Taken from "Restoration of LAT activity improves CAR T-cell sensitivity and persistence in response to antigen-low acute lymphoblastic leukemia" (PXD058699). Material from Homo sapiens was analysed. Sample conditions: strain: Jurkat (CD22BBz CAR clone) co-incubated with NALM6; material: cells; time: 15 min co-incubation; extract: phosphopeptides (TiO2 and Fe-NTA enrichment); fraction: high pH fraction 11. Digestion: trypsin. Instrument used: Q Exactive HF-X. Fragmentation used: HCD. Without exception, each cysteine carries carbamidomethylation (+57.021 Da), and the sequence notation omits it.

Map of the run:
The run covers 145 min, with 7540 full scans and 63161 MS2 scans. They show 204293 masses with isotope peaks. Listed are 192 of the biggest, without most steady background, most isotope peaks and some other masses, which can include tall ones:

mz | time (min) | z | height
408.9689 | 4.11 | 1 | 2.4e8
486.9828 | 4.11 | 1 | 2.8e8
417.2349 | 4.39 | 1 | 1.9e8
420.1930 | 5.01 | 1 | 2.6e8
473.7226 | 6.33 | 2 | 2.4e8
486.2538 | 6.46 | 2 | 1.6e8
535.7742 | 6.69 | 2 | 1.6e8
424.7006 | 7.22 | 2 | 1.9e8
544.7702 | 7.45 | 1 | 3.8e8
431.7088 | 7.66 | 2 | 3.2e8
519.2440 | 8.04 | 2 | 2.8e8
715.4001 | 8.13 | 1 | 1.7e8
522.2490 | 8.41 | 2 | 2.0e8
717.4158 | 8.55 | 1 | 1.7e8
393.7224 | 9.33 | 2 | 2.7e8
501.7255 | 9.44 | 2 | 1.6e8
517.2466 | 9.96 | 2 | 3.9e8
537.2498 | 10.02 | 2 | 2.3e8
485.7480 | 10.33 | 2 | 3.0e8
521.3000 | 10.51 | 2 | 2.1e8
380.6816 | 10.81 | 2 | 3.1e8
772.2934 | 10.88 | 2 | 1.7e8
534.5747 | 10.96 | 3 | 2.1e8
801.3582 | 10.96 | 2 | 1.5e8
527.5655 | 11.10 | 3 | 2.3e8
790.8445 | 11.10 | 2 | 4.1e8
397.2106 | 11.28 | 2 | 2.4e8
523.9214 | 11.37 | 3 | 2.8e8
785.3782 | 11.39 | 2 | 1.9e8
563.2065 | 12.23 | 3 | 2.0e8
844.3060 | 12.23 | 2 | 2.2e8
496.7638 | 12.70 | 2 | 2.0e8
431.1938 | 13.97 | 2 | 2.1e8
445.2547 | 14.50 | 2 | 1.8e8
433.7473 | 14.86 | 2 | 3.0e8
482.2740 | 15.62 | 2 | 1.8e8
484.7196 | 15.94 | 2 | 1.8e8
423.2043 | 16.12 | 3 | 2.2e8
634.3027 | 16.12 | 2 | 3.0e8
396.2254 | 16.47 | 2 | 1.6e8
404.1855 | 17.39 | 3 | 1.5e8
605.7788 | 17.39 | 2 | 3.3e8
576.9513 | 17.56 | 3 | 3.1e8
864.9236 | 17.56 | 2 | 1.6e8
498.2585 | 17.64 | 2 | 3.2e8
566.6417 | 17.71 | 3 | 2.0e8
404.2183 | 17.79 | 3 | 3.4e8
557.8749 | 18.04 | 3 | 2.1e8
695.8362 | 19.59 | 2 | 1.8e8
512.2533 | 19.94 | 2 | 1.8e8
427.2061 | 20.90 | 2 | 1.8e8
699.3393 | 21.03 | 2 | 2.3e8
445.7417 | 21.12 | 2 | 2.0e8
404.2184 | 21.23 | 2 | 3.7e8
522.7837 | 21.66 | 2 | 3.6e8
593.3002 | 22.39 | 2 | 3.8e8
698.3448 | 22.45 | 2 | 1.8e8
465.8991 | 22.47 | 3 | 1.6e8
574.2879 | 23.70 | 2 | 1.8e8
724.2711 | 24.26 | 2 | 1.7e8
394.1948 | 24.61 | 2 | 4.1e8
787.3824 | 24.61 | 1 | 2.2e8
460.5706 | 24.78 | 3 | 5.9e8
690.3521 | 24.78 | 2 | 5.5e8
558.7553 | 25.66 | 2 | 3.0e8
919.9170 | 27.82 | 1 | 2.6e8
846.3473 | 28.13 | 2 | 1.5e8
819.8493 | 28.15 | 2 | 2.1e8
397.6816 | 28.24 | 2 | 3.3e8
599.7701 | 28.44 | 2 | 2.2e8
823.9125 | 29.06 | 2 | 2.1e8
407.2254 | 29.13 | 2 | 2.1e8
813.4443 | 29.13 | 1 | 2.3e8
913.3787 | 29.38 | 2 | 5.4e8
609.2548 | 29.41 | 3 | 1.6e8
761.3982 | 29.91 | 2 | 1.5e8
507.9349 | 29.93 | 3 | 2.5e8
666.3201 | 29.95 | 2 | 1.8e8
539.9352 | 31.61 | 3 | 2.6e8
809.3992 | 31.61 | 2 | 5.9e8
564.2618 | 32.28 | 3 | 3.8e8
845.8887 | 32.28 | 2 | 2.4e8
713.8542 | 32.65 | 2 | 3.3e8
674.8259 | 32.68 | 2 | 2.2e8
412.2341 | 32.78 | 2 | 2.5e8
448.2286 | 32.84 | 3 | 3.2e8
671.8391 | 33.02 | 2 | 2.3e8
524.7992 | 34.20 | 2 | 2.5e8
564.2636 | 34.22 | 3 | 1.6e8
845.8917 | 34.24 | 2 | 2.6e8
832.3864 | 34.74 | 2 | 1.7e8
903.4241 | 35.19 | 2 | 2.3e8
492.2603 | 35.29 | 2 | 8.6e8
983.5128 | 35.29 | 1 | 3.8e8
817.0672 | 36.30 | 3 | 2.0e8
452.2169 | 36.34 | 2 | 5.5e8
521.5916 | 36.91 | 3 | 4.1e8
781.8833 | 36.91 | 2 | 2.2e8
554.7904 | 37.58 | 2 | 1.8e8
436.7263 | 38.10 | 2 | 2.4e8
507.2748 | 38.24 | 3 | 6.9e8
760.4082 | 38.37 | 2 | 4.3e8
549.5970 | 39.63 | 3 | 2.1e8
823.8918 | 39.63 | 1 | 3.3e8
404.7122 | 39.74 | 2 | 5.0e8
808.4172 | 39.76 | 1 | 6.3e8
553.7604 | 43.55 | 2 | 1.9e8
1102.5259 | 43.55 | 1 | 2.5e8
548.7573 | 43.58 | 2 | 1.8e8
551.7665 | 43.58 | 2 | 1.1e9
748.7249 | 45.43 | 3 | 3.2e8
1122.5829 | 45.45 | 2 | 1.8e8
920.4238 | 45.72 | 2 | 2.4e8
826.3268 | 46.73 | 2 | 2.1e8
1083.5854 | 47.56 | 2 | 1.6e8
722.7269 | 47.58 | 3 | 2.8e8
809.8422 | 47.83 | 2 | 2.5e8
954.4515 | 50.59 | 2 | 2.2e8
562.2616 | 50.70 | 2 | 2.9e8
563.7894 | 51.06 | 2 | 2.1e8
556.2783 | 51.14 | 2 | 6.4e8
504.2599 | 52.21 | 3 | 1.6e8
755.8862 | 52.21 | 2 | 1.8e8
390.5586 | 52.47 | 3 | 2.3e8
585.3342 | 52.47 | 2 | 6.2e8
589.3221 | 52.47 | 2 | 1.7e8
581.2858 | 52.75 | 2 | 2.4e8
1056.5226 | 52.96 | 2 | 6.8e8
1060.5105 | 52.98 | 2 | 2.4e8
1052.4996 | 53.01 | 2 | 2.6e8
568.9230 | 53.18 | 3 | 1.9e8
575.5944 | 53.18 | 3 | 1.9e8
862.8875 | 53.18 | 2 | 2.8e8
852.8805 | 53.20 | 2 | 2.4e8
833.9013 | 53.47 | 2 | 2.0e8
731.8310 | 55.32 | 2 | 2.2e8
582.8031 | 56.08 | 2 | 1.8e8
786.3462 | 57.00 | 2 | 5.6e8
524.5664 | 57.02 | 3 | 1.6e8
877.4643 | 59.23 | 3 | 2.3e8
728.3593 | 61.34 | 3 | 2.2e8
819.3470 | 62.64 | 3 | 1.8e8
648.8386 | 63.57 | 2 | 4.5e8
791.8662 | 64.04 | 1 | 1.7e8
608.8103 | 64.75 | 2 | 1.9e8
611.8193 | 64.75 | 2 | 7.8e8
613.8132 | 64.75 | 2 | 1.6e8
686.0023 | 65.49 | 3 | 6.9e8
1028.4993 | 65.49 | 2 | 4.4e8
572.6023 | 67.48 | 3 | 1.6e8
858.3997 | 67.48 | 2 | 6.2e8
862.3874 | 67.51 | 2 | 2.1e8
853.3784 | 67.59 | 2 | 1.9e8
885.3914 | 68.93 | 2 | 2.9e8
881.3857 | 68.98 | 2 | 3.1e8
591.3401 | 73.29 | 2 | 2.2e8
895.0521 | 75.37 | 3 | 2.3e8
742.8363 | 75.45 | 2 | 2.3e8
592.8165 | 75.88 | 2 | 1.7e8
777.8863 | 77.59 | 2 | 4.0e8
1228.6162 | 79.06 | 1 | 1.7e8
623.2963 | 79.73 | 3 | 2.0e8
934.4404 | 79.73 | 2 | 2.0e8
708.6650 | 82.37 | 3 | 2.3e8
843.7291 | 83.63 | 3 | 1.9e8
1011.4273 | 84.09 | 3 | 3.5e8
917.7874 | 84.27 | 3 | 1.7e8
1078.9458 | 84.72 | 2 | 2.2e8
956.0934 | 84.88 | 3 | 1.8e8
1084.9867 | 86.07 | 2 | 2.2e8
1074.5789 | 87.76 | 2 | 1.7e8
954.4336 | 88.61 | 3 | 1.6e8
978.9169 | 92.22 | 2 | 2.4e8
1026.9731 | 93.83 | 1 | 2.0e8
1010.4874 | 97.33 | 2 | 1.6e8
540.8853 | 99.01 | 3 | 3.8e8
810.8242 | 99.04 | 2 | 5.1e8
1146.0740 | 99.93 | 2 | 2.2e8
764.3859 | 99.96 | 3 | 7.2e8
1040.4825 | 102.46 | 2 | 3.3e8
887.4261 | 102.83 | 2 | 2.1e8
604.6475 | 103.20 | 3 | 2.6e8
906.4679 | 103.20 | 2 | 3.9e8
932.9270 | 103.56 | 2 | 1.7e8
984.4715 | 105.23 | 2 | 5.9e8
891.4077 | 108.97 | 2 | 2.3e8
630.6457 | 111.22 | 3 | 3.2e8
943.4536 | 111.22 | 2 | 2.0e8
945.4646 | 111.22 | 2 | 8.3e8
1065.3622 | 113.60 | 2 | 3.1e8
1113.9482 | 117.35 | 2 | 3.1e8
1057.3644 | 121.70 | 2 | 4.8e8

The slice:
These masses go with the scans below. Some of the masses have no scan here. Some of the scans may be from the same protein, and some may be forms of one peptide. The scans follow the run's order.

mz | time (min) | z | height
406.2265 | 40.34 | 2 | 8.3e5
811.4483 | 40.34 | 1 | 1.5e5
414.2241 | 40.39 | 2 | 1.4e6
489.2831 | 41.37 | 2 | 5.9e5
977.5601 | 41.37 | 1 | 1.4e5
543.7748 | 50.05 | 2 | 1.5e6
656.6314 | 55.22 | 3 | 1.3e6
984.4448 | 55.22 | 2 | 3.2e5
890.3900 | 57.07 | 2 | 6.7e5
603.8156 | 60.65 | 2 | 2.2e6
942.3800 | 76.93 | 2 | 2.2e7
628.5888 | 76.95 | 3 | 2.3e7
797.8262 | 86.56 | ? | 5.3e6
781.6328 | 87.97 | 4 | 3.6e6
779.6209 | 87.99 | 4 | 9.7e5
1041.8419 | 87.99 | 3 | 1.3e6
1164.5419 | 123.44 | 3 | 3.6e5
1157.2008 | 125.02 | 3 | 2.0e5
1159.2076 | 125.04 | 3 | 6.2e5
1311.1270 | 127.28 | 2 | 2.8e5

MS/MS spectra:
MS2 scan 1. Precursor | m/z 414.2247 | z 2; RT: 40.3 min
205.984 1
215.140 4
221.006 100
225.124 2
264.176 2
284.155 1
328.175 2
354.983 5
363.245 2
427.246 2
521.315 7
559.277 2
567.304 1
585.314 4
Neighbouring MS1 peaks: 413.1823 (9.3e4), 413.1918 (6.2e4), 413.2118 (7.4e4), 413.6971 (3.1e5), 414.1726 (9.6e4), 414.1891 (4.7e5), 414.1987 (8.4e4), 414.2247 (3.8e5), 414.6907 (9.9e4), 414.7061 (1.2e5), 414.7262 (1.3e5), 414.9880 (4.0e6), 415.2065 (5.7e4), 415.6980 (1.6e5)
Proposed peptide: ELGTVM(ox)R(+6), probability 80%
Matched peaks: a2 at 215.140, b2-18 at 225.124, y2-64 at 264.176, y5-18^2 at 284.155, y2 at 328.175, y3-64 at 363.245, y3 at 427.246, y5-64 at 521.315, y5-18 at 567.304, y5 at 585.314

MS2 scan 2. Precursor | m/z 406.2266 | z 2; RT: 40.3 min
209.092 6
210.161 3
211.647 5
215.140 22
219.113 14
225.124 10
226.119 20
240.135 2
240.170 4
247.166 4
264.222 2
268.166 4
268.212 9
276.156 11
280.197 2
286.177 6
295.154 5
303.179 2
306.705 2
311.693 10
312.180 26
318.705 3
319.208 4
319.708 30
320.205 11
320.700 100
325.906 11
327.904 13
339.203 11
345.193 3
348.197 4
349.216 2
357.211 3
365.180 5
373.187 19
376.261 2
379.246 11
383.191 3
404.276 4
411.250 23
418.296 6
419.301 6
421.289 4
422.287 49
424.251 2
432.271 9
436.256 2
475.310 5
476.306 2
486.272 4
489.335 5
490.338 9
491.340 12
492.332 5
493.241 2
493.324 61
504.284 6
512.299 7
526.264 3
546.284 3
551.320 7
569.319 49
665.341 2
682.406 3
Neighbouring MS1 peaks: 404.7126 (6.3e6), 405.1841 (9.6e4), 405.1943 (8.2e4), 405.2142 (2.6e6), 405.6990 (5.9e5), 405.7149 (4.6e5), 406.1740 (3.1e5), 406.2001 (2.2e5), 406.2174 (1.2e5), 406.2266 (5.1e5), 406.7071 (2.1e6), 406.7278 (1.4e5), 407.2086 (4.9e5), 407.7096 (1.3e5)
Proposed peptide: ELGTVMR(+6), probability 99%
Matched peaks: a2 at 215.140, b2-18 at 225.124, y5-18^2 at 276.156, y2-17 at 295.154, y2 at 312.180, b4-18 at 383.191, y3 at 411.250, y4 at 512.299, y5 at 569.319, y6 at 682.406

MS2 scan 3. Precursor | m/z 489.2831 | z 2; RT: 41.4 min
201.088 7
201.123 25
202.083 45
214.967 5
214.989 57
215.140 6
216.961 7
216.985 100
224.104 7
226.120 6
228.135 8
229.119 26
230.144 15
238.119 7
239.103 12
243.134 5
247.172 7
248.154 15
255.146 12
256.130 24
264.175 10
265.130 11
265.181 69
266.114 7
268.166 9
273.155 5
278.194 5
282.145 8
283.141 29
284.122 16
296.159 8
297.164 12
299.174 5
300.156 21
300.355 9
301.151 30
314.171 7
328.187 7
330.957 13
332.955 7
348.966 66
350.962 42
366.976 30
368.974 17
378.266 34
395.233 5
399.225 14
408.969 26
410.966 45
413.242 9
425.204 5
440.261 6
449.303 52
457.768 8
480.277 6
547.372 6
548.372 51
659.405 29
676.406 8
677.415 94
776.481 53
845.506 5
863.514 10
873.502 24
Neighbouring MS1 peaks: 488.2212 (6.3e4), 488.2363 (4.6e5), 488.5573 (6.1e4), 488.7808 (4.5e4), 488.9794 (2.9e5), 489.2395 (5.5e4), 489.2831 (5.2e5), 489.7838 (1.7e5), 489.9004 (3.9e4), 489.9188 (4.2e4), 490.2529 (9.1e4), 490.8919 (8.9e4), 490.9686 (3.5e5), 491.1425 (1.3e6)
Proposed peptide: NSVEVALNK(+4), probability 99%
Matched peaks: int VE-28 at 201.123, b2 at 202.083, int LN at 228.135, int VE at 229.119, y2-18 at 247.172, y2-17 at 248.154, y2 at 265.181, a3 at 273.155, int EVA-18 at 282.145, b3-18 at 283.141, b3-17 at 284.122, int ALN at 299.174, int EVA at 300.156, b3 at 301.151, int VEV at 328.187, y3 at 378.266, int VEVA at 399.225, int EVAL at 413.242, y4 at 449.303, precursor-18^2 at 480.277, y5 at 548.372, y6-18 at 659.405, y6 at 677.415, y7 at 776.481, y8-18 at 845.506, y8 at 863.514

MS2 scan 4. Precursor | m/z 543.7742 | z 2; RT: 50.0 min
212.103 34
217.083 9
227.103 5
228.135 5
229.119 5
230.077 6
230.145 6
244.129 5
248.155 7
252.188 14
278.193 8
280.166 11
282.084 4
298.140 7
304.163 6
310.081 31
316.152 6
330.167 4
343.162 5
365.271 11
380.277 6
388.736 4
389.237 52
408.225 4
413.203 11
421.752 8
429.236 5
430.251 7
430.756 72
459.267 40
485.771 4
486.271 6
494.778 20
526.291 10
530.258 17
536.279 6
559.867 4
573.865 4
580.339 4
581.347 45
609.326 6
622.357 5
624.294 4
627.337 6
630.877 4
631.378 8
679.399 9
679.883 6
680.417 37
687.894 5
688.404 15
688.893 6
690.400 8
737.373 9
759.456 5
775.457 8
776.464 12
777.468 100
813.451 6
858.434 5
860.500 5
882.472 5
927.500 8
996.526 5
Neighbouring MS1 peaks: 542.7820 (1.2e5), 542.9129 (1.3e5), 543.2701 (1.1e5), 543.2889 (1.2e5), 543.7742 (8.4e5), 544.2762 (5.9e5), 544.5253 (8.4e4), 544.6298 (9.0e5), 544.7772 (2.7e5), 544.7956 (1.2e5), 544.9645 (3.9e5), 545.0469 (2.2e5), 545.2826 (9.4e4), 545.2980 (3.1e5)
Proposed peptide: AGT(ph)PVSELTK(+4), probability 99%
Matched peaks: b3-98 at 212.103, int SE at 217.083, y2 at 252.188, a3 at 282.084, int VSE-18 at 298.140, b3 at 310.081, int VSE at 316.152, int SEL at 330.167, y3 at 365.271, y7^2 at 389.237, b5-98 at 408.225, int PVSE at 413.203, int VSEL at 429.236, y8-98^2 at 430.756, y9-98^2 at 459.267, int PVSEL at 526.291, y5 at 581.347, int PVSELT at 627.337, y6 at 680.417, y7-18 at 759.456, y7 at 777.468, y8-98 at 860.500

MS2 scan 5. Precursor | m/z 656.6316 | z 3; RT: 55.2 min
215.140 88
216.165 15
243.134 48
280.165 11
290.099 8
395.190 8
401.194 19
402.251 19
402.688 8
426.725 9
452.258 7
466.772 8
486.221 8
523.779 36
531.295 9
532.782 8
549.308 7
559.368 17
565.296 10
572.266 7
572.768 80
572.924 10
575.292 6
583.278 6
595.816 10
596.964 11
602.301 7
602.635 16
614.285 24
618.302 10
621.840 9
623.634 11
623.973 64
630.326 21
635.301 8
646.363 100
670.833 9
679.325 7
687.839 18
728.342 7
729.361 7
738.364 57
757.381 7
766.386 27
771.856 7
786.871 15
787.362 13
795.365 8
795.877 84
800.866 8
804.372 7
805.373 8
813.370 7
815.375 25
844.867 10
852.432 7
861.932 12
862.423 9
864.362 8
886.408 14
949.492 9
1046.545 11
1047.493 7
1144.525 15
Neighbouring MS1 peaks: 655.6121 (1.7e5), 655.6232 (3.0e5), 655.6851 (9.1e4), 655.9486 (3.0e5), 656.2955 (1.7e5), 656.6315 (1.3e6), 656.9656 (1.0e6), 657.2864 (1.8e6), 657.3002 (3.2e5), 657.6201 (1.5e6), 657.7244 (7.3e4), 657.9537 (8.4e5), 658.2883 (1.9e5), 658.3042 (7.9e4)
Proposed peptide: M(ox)K(+4)DTDS(ph)EEEIR(+6)EAFR(+6), probability 99%
Matched peaks: b2-64 at 216.165, b2 at 280.165, b3 at 395.190, y6^2 at 402.251, y7^2 at 466.772, y8^2 at 531.295, y9^2 at 595.816, precursor-98^3 at 623.973, y10-98^2 at 630.326, precursor-64^3 at 635.301, y10^2 at 679.325, y11-98^2 at 687.839, y12-98^2 at 738.364, b13-98^2 at 771.856, y12^2 at 787.362, y13-98^2 at 795.877, y13^2 at 844.867, y14-98^2 at 861.932

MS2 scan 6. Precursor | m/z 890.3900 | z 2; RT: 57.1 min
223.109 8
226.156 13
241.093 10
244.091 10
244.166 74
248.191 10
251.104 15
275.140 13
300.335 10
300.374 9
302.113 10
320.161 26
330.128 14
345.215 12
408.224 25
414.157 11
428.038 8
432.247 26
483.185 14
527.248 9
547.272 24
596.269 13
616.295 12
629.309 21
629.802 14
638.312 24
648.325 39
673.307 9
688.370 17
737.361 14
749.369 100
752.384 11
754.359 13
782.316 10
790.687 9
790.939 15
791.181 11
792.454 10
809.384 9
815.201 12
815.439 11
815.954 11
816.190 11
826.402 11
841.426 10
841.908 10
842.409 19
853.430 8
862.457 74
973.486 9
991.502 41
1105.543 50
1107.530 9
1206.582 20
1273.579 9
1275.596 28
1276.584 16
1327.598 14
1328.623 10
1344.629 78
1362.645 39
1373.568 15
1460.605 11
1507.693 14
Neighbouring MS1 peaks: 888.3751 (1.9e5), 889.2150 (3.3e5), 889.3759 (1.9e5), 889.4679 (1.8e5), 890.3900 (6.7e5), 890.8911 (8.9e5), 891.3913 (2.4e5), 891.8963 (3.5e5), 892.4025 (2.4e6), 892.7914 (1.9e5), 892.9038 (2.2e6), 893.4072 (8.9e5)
Proposed peptide: GVYSS(ph)TNELTTDSTPK, probability 95%
Matched peaks: int YS-28 at 223.109, y2-18 at 226.156, y2 at 244.166, int YS at 251.104, b3 at 320.161, y3 at 345.215, y4 at 432.247, y5 at 547.272, y12-98^2 at 638.312, y6 at 648.325, y7 at 749.369, y8 at 862.457, y9-18 at 973.486, y9 at 991.502, y10 at 1105.543, y11 at 1206.582, y12-98 at 1275.596, y13-98 at 1362.645, y12 at 1373.568, y13 at 1460.605

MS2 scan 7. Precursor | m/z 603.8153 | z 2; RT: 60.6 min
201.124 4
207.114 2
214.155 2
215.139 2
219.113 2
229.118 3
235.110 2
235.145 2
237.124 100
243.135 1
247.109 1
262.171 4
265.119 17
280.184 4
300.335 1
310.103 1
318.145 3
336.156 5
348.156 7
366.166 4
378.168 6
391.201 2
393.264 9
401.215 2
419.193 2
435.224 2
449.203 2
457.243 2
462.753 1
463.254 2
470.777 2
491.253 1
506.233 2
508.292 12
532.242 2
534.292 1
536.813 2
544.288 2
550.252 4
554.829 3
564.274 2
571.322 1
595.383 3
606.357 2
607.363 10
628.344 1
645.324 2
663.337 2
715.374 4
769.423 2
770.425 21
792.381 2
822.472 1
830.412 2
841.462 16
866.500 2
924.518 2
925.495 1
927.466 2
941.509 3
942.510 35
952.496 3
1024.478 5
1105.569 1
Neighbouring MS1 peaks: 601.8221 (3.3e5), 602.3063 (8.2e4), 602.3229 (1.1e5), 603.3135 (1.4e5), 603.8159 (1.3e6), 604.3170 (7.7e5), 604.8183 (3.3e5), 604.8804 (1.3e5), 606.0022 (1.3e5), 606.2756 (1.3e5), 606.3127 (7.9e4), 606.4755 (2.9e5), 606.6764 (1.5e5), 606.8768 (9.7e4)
Proposed peptide: TYTAYVDLEK(+4), probability 99%
Matched peaks: int DL-28 at 201.124, int AY-28 at 207.114, int LE-28 at 215.139, int DL at 229.118, int AY at 235.110, a2 at 237.124, int LE at 243.135, b2-18 at 247.109, y2-18 at 262.171, b2 at 265.119, y2 at 280.184, int YTA-18 at 318.145, int YTA at 336.156, b3-18 at 348.156, b3 at 366.166, int YVD at 378.168, y3 at 393.264, b4-18 at 419.193, int TAYV at 435.224, int AYVD at 449.203, y8-18^2 at 462.753, int YVDL at 491.253, y4 at 508.292, y9-18^2 at 544.288, y5 at 607.363, y6 at 770.425, y7 at 841.462, y8 at 942.510, y9 at 1105.569

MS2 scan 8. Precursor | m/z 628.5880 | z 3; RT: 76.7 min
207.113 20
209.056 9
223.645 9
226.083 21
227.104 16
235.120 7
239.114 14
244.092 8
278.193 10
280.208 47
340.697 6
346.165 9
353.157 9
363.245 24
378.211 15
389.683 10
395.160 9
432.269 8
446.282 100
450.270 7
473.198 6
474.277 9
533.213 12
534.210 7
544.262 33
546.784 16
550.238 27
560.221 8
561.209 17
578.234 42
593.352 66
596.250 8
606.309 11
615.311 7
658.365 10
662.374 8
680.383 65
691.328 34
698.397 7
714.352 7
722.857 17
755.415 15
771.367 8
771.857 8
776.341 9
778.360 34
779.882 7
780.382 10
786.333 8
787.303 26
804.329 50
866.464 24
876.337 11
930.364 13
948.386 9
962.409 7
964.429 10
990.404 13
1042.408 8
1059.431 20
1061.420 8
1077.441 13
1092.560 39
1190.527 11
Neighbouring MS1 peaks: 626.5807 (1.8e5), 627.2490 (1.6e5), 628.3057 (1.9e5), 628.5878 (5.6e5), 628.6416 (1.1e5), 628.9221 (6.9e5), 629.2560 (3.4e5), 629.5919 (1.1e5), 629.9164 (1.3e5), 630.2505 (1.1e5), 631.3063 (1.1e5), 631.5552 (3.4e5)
Proposed peptide: ENNTHPEWSFT(ph)T(ph)VR(+6), probability 95%
Matched peaks: b2-18 at 226.083, b2 at 244.092, y2 at 280.208, y5-98^2 at 346.165, int NTH at 353.157, y3-98 at 363.245, y6-98^2 at 389.683, y5^2 at 395.160, y4-98 at 544.262, int HPEW at 550.238, b5-18 at 578.234, b5 at 596.250, y5-98 at 691.328, y12-98^2 at 771.857, y6-98 at 778.360, b7-18 at 804.329, y6 at 876.337, y7-98 at 964.429, b8-18 at 990.404, b9-18 at 1077.441, y9-98 at 1190.527

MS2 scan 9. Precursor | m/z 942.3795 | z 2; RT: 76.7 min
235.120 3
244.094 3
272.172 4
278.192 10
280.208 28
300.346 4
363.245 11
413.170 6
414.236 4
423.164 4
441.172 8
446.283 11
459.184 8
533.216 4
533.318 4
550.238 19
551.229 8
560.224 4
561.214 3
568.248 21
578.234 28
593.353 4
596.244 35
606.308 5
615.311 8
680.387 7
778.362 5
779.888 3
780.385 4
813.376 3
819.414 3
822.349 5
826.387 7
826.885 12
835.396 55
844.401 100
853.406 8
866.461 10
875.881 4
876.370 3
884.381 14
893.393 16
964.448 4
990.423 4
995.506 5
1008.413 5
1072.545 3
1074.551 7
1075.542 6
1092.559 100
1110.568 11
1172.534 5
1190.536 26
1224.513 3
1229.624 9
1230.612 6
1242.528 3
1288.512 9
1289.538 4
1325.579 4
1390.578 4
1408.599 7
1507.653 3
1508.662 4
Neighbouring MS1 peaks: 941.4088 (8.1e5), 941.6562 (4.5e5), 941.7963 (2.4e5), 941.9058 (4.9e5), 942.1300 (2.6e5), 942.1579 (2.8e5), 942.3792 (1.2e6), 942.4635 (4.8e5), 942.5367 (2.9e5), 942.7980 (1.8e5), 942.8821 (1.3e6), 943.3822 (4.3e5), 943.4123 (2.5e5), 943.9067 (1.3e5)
The same neutral mass as scan 8, at another charge and at about the same time. A modification may sit on another residue here, which would move the fragments between the two sites. Recurring here: that scan's b2, b5 and y2.
Proposed peptide: ENNTHPEWS(ph)FTT(ph)VR(+6), probability 70% or ENNTHPEWSFT(ph)T(ph)VR(+6), probability 25%
Positional isomers that this scan does not fully resolve.
Matched peaks (best match): b2 at 244.094, y2 at 280.208, y3-98 at 363.245, b4-18 at 441.172, b4 at 459.184, int HPEW at 550.238, a5 at 568.248, b5-18 at 578.234, b5 at 596.244, y6-98 at 778.362, precursor-98^2 at 893.393, y7-98 at 964.448, b8 at 1008.413, y9-98 at 1190.536, b10-98 at 1224.513, y9 at 1288.512

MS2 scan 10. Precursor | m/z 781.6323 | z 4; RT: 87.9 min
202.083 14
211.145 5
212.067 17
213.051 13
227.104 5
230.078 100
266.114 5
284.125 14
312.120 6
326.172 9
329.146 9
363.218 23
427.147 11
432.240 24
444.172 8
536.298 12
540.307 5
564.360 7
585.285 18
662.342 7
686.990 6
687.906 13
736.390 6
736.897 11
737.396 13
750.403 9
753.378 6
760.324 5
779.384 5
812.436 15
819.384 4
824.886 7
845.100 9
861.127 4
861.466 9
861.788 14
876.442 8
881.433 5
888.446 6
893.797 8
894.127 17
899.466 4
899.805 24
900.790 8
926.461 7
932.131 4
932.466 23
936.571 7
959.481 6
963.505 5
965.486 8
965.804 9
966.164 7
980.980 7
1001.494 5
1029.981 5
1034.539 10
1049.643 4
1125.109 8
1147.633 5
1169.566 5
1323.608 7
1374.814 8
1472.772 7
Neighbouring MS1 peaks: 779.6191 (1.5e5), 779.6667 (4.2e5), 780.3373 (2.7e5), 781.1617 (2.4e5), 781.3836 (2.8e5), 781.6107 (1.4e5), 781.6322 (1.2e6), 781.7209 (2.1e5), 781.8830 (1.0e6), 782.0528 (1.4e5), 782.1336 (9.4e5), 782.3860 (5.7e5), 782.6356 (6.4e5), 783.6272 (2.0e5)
Proposed peptide: DNVDFWGNHLTQSHPEVLGTTIK(+4)S(ph)PDK(+4), probability 90%
Matched peaks: a2 at 202.083, b2-18 at 212.067, b2-17 at 213.051, int PE at 227.104, b2 at 230.078, b3-17 at 312.120, int PEV at 326.172, b3 at 329.146, y3 at 363.218, b4-17 at 427.147, y4-98 at 432.240, b4 at 444.172, y5-98 at 564.360, y5 at 662.342, y13-98^2 at 687.906, y13^2 at 736.897, y13^2 13C at 737.396, y22^3 at 845.100, y23^3 at 894.127, y24^3 at 932.466, y9-98 at 936.571, y17^2 at 963.505, y25^3 at 965.486, y9 at 1034.539, y10-98 at 1049.643, y21-98^2 at 1125.109, y10 at 1147.633, y13-98 at 1374.814, y13 at 1472.772

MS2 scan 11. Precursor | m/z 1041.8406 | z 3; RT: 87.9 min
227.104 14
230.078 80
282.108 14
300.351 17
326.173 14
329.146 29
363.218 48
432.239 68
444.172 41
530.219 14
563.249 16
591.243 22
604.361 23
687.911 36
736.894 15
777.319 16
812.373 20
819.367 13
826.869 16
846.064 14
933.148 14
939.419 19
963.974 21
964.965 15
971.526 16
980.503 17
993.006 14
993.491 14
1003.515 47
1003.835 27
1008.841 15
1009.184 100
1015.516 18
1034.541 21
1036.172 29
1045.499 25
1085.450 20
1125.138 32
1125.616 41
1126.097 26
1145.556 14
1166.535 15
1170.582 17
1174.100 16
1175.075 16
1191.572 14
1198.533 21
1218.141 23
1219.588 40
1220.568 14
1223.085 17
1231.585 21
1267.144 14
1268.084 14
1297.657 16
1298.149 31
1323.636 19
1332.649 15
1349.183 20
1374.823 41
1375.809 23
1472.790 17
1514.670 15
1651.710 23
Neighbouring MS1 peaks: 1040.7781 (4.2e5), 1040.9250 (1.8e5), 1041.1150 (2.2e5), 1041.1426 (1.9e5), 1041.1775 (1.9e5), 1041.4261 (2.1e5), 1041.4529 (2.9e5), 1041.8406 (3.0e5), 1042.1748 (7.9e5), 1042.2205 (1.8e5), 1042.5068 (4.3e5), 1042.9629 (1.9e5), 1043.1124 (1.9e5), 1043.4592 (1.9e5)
Same neutral mass as scan 10, in a different charge state and at about the same time. Shared peaks include scan 10's b2, b3, b4, y3, y9, y13 and y13^2.
Proposed peptide: DNVDFWGNHLTQSHPEVLGTTIK(+4)S(ph)PDK(+4), probability 99%
Matched peaks: int PE at 227.104, b2 at 230.078, int PEV at 326.173, b3 at 329.146, y3 at 363.218, y4-98 at 432.239, b4 at 444.172, y4 at 530.219, a5 at 563.249, b5 at 591.243, y13-98^2 at 687.911, y13^2 at 736.894, b6 at 777.319, b16^2 at 939.419, precursor-98^3 at 1009.184, y9 at 1034.541, precursor-17^3 at 1036.172, b18^2 at 1045.499, b9 at 1085.450, b21-17^2 at 1166.535, y21^2 at 1174.100, b10 at 1198.533, y22-98^2 at 1218.141, b22-17^2 at 1223.085, b22^2 at 1231.585, y22^2 at 1267.144, b23^2 at 1297.657, b23^2 13C at 1298.149, y13-98 at 1374.823, y13 at 1472.790, b13 at 1514.670, b14 at 1651.710

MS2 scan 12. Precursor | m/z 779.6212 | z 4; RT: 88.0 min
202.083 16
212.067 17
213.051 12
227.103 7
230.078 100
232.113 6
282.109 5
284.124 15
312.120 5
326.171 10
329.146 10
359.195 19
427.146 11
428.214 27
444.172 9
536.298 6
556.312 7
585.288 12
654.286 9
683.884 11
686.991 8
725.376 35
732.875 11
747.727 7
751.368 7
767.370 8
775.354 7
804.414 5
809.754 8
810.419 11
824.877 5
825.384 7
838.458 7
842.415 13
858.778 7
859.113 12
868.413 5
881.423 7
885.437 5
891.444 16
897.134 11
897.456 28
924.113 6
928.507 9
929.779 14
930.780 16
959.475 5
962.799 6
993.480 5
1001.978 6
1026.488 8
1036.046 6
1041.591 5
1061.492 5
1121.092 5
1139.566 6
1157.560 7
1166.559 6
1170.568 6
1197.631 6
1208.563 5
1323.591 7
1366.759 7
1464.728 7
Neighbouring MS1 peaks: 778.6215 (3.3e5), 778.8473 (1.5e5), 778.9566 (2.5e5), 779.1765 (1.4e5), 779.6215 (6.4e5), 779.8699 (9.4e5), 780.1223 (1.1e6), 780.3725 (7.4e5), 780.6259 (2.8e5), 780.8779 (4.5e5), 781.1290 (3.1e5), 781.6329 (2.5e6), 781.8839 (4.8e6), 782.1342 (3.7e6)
Relative to scan 11, this peptide measures about 8.04 Da lighter. Shared peaks include scan 11's b2, b3 and b4. Shifted by that mass, divided by the ion's charge: that scan's y9 to 1026.488, y13 to 1464.728, y13^2 to 732.875.
Proposed peptide: DNVDFWGNHLTQSHPEVLGTTIKS(ph)PDK, probability 99%
Matched peaks: a2 at 202.083, b2-18 at 212.067, b2-17 at 213.051, int PE at 227.103, b2 at 230.078, b3-17 at 312.120, int PEV at 326.171, b3 at 329.146, y3 at 359.195, b4-17 at 427.146, y4-98 at 428.214, b4 at 444.172, y5-98 at 556.312, y5 at 654.286, y13-98^2 at 683.884, y13^2 at 732.875, y6 at 767.370, precursor-17^4 at 775.354, y22^3 at 842.415, y7 at 868.413, y23^3 at 891.444, y9-98 at 928.507, y24^3 at 929.779, y17^2 at 959.475, y25^3 at 962.799, y9 at 1026.488, y10-98 at 1041.591, y21-98^2 at 1121.092, y10 at 1139.566, y13-98 at 1366.759, y13 at 1464.728

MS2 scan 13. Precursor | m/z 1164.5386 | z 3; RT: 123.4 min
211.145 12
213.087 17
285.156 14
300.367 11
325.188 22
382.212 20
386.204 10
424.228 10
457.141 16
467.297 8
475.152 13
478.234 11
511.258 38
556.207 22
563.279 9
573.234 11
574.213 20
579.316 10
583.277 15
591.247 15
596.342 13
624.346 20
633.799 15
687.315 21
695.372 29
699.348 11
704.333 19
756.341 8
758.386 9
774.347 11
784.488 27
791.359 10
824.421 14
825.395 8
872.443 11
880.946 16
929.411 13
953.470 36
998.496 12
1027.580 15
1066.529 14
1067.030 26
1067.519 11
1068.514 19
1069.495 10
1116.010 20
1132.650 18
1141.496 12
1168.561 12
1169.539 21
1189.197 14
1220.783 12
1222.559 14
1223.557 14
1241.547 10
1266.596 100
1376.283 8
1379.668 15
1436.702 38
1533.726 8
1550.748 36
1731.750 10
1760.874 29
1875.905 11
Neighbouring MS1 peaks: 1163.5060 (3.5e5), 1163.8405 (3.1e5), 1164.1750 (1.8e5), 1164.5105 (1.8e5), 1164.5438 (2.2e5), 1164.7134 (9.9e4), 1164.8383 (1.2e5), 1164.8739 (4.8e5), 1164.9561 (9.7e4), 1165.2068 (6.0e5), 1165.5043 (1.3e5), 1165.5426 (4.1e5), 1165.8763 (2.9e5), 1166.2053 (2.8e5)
Proposed peptide: QM(ox)DTVLSSS(ph)PDVLFDPINGLTPDEEALSNER(+6), probability 80% or QM(ox)DTVLSS(ph)SPDVLFDPINGLTPDEEALSNER(+6), probability 15%
Positional isomers that this scan does not fully resolve.
Matched peaks (best match): int PI at 211.145, int PD at 213.087, int ING at 285.156, int PIN at 325.188, int PING at 382.212, int NGLT at 386.204, y3 at 424.228, b4-17 at 475.152, y4 at 511.258, b5-18 at 573.234, b5-17 at 574.213, y10^2 at 583.277, b5 at 591.247, int PINGLT at 596.342, y5 at 624.346, y11^2 at 633.799, b6-17 at 687.315, y6 at 695.372, b6 at 704.333, b7-17 at 774.347, b7 at 791.359, y7 at 824.421, y16-17^2 at 872.443, y16^2 at 880.946, y8 at 953.470, y11 at 1266.596, y12 at 1379.668, y13 at 1436.702, y14-17 at 1533.726, y14 at 1550.748, b15 at 1731.750, y16 at 1760.874, y17 at 1875.905

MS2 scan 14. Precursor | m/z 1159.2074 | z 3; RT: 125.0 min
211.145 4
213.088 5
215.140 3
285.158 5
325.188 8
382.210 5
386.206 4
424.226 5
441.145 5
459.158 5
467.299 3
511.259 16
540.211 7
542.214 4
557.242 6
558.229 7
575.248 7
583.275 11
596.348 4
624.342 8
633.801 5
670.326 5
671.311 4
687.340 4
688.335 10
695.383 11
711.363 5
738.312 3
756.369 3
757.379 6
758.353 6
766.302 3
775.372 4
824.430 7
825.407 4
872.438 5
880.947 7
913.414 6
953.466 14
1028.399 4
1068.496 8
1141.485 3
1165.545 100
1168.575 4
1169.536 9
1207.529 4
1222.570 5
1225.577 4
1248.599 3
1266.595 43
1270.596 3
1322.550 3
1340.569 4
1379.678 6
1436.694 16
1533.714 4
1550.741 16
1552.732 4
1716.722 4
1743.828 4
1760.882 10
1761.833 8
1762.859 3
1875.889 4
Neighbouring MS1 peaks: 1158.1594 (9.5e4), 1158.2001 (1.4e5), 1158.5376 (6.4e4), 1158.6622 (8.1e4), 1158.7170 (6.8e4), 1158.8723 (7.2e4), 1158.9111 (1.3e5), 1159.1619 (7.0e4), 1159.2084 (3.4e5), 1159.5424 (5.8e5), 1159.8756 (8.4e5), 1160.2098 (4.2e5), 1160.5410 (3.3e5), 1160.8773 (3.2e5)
Proposed peptide: QMDTVLSSS(ph)PDVLFDPINGLTPDEEALSNER(+6), probability 85% or QMDTVLSS(ph)SPDVLFDPINGLTPDEEALSNER(+6), probability 15%
Positional isomers that this scan does not fully resolve.
Matched peaks (best match): int PI at 211.145, int PD at 213.088, int LT at 215.140, int ING at 285.158, int PIN at 325.188, int PING at 382.210, int NGLT at 386.206, y3 at 424.226, b4-17 at 459.158, y4 at 511.259, int PDEEA at 542.214, b5-18 at 557.242, b5-17 at 558.229, b5 at 575.248, y10^2 at 583.275, y5 at 624.342, y11^2 at 633.801, b6-18 at 670.326, b6-17 at 671.311, int PDVLFD at 687.340, b6 at 688.335, y6 at 695.383, b7 at 775.372, y7 at 824.430, y16-17^2 at 872.438, y16^2 at 880.947, y8 at 953.466, y9 at 1068.496, y10 at 1165.545, y11-18 at 1248.599, y11 at 1266.595, b12-18 at 1322.550, y12 at 1379.678, y13 at 1436.694, y14-17 at 1533.714, y14 at 1550.741, y16 at 1760.882, y17 at 1875.889

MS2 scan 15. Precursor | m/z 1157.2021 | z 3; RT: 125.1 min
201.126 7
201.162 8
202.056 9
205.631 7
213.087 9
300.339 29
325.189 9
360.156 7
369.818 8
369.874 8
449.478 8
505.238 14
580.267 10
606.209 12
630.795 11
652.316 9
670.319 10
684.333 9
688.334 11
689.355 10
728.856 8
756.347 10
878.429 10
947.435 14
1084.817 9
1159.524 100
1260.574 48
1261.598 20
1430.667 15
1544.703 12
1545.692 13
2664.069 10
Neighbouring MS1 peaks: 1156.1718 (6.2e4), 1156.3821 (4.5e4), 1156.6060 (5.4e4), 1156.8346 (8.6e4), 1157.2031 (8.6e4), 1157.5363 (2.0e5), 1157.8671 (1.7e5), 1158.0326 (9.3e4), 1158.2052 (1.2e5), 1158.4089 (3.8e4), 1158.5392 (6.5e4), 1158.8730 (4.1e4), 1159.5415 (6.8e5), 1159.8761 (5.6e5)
Compared with scan 14, the neutral mass is about 6.02 Da lighter. Recurring here: scan 14's b6. Moved by the same mass, divided by the ion's charge: scan 14's y4 to 505.238, y6 to 689.355, y8 to 947.435, y10 to 1159.524, y10^2 to 580.267.
Proposed peptide: QMDTVLSSS(ph)PDVLFDPINGLTPDEEALSNER, probability 65% or QMDTVLSS(ph)SPDVLFDPINGLTPDEEALSNER, probability 15% or QMDTVLS(ph)SSPDVLFDPINGLTPDEEALSNER, probability 10%
Positional isomers that this scan does not fully resolve.
Matched peaks (best match): int PD at 213.087, int PIN at 325.189, int FDP at 360.156, y4 at 505.238, y10^2 at 580.267, y11^2 at 630.795, b6-18 at 670.319, b6 at 688.334, y6 at 689.355, y8 at 947.435, y10 at 1159.524, y11 at 1260.574, y13 at 1430.667, y14 at 1544.703

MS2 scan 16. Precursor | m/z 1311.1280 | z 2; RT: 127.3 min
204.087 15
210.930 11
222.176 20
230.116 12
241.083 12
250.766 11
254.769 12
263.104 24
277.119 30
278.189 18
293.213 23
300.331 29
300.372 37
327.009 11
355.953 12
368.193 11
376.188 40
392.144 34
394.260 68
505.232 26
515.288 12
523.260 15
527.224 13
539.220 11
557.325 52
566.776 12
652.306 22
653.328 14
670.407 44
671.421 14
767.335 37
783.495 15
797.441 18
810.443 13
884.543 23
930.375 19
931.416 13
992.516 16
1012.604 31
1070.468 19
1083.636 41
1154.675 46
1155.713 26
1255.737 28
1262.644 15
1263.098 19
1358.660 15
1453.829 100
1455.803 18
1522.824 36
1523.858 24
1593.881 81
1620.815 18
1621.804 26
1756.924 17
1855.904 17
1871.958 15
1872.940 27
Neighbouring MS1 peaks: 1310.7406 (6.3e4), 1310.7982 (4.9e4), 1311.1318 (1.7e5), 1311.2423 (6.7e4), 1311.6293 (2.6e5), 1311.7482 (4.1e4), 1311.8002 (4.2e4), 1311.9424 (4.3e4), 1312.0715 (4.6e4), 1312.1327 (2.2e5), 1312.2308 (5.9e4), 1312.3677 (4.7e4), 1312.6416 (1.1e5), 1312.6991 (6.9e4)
Proposed peptide: FDIFEDYAS(ph)PTTAAQTLLYTAAK(+4), probability 99%
Matched peaks: y2 at 222.176, int QT at 230.116, b2 at 263.104, int FE at 277.119, y3 at 293.213, b3 at 376.188, int FED at 392.144, y4 at 394.260, int DIFE at 505.232, b4 at 523.260, y5 at 557.325, b5 at 652.306, y6 at 670.407, b6 at 767.335, y7 at 783.495, y16-98^2 at 797.441, y8 at 884.543, b7 at 930.375, y9 at 1012.604, b9-98 at 1070.468, y10 at 1083.636, y11 at 1154.675, y12 at 1255.737, y14 at 1453.829, y15-98 at 1522.824, y16-98 at 1593.881, y15 at 1620.815, y17-98 at 1756.924, y18-98 at 1871.958

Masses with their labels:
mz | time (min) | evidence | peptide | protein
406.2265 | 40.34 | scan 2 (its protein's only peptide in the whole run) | ELGTVMR(+6) | CALM1 (or a close relative) (rests on one peptide)
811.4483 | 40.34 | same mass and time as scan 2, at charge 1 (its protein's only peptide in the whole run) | ELGTVMR(+6) | CALM1 (or a close relative) (rests on one peptide)
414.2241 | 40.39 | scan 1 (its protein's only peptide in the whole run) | ELGTVM(ox)R(+6) (uncertain) | CALM1 (or a close relative), if the peptide is right (rests on one peptide)
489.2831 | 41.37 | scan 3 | NSVEVALNK(+4) | YARS1
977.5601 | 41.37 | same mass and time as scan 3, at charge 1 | NSVEVALNK(+4) | YARS1
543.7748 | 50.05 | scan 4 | AGT(ph)PVSELTK(+4) | N4BP1
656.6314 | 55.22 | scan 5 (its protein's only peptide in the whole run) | M(ox)K(+4)DTDS(ph)EEEIR(+6)EAFR(+6) | CALM1 (rests on one peptide)
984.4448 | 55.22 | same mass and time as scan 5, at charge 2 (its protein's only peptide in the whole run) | M(ox)K(+4)DTDS(ph)EEEIR(+6)EAFR(+6) | CALM1 (rests on one peptide)
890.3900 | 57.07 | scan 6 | GVYSS(ph)TNELTTDSTPK | N4BP1
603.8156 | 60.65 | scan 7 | TYTAYVDLEK(+4) | YARS1
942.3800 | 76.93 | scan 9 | ENNTHPEWS(ph)FTT(ph)VR(+6) (site uncertain) | STK26
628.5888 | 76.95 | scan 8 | ENNTHPEWSFT(ph)T(ph)VR(+6) | STK26
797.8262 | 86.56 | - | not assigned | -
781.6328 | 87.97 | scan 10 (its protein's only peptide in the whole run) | DNVDFWGNHLTQSHPEVLGTTIK(+4)S(ph)PDK(+4) | ZNF518A (rests on one peptide)
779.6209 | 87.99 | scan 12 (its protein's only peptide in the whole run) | DNVDFWGNHLTQSHPEVLGTTIKS(ph)PDK | ZNF518A (rests on one peptide)
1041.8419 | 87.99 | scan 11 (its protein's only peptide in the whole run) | DNVDFWGNHLTQSHPEVLGTTIK(+4)S(ph)PDK(+4) | ZNF518A (rests on one peptide)
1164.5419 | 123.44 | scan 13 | QM(ox)DTVLSSS(ph)PDVLFDPINGLTPDEEALSNER(+6) (site uncertain) | N4BP1
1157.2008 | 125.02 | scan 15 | QMDTVLSSS(ph)PDVLFDPINGLTPDEEALSNER (site uncertain) | N4BP1
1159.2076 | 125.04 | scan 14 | QMDTVLSSS(ph)PDVLFDPINGLTPDEEALSNER(+6) (site uncertain) | N4BP1
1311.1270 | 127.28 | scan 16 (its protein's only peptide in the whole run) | FDIFEDYAS(ph)PTTAAQTLLYTAAK(+4) | IPO8 (rests on one peptide)

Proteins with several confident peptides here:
- Scans 2 and 5: 2 peptides of Calmodulin-1 (CALM1, P0DP23). These scans cover residues 32-38 and 77-91 of its 149 residues. 1 of the peptides could also come from a close relative. Scan 1 may belong here too.
- Scans 3 and 7: 2 peptides of Tyrosine--tRNA ligase, cytoplasmic (YARS1, P54577). These scans cover residues 288-297 and 311-319 of its 528 residues.
- Scans 4, 6, 13, 14 and 15: 3 peptides of NEDD4-binding protein 1 (N4BP1, O75113). These scans cover residues 240-280 and 413-428 of its 896 residues.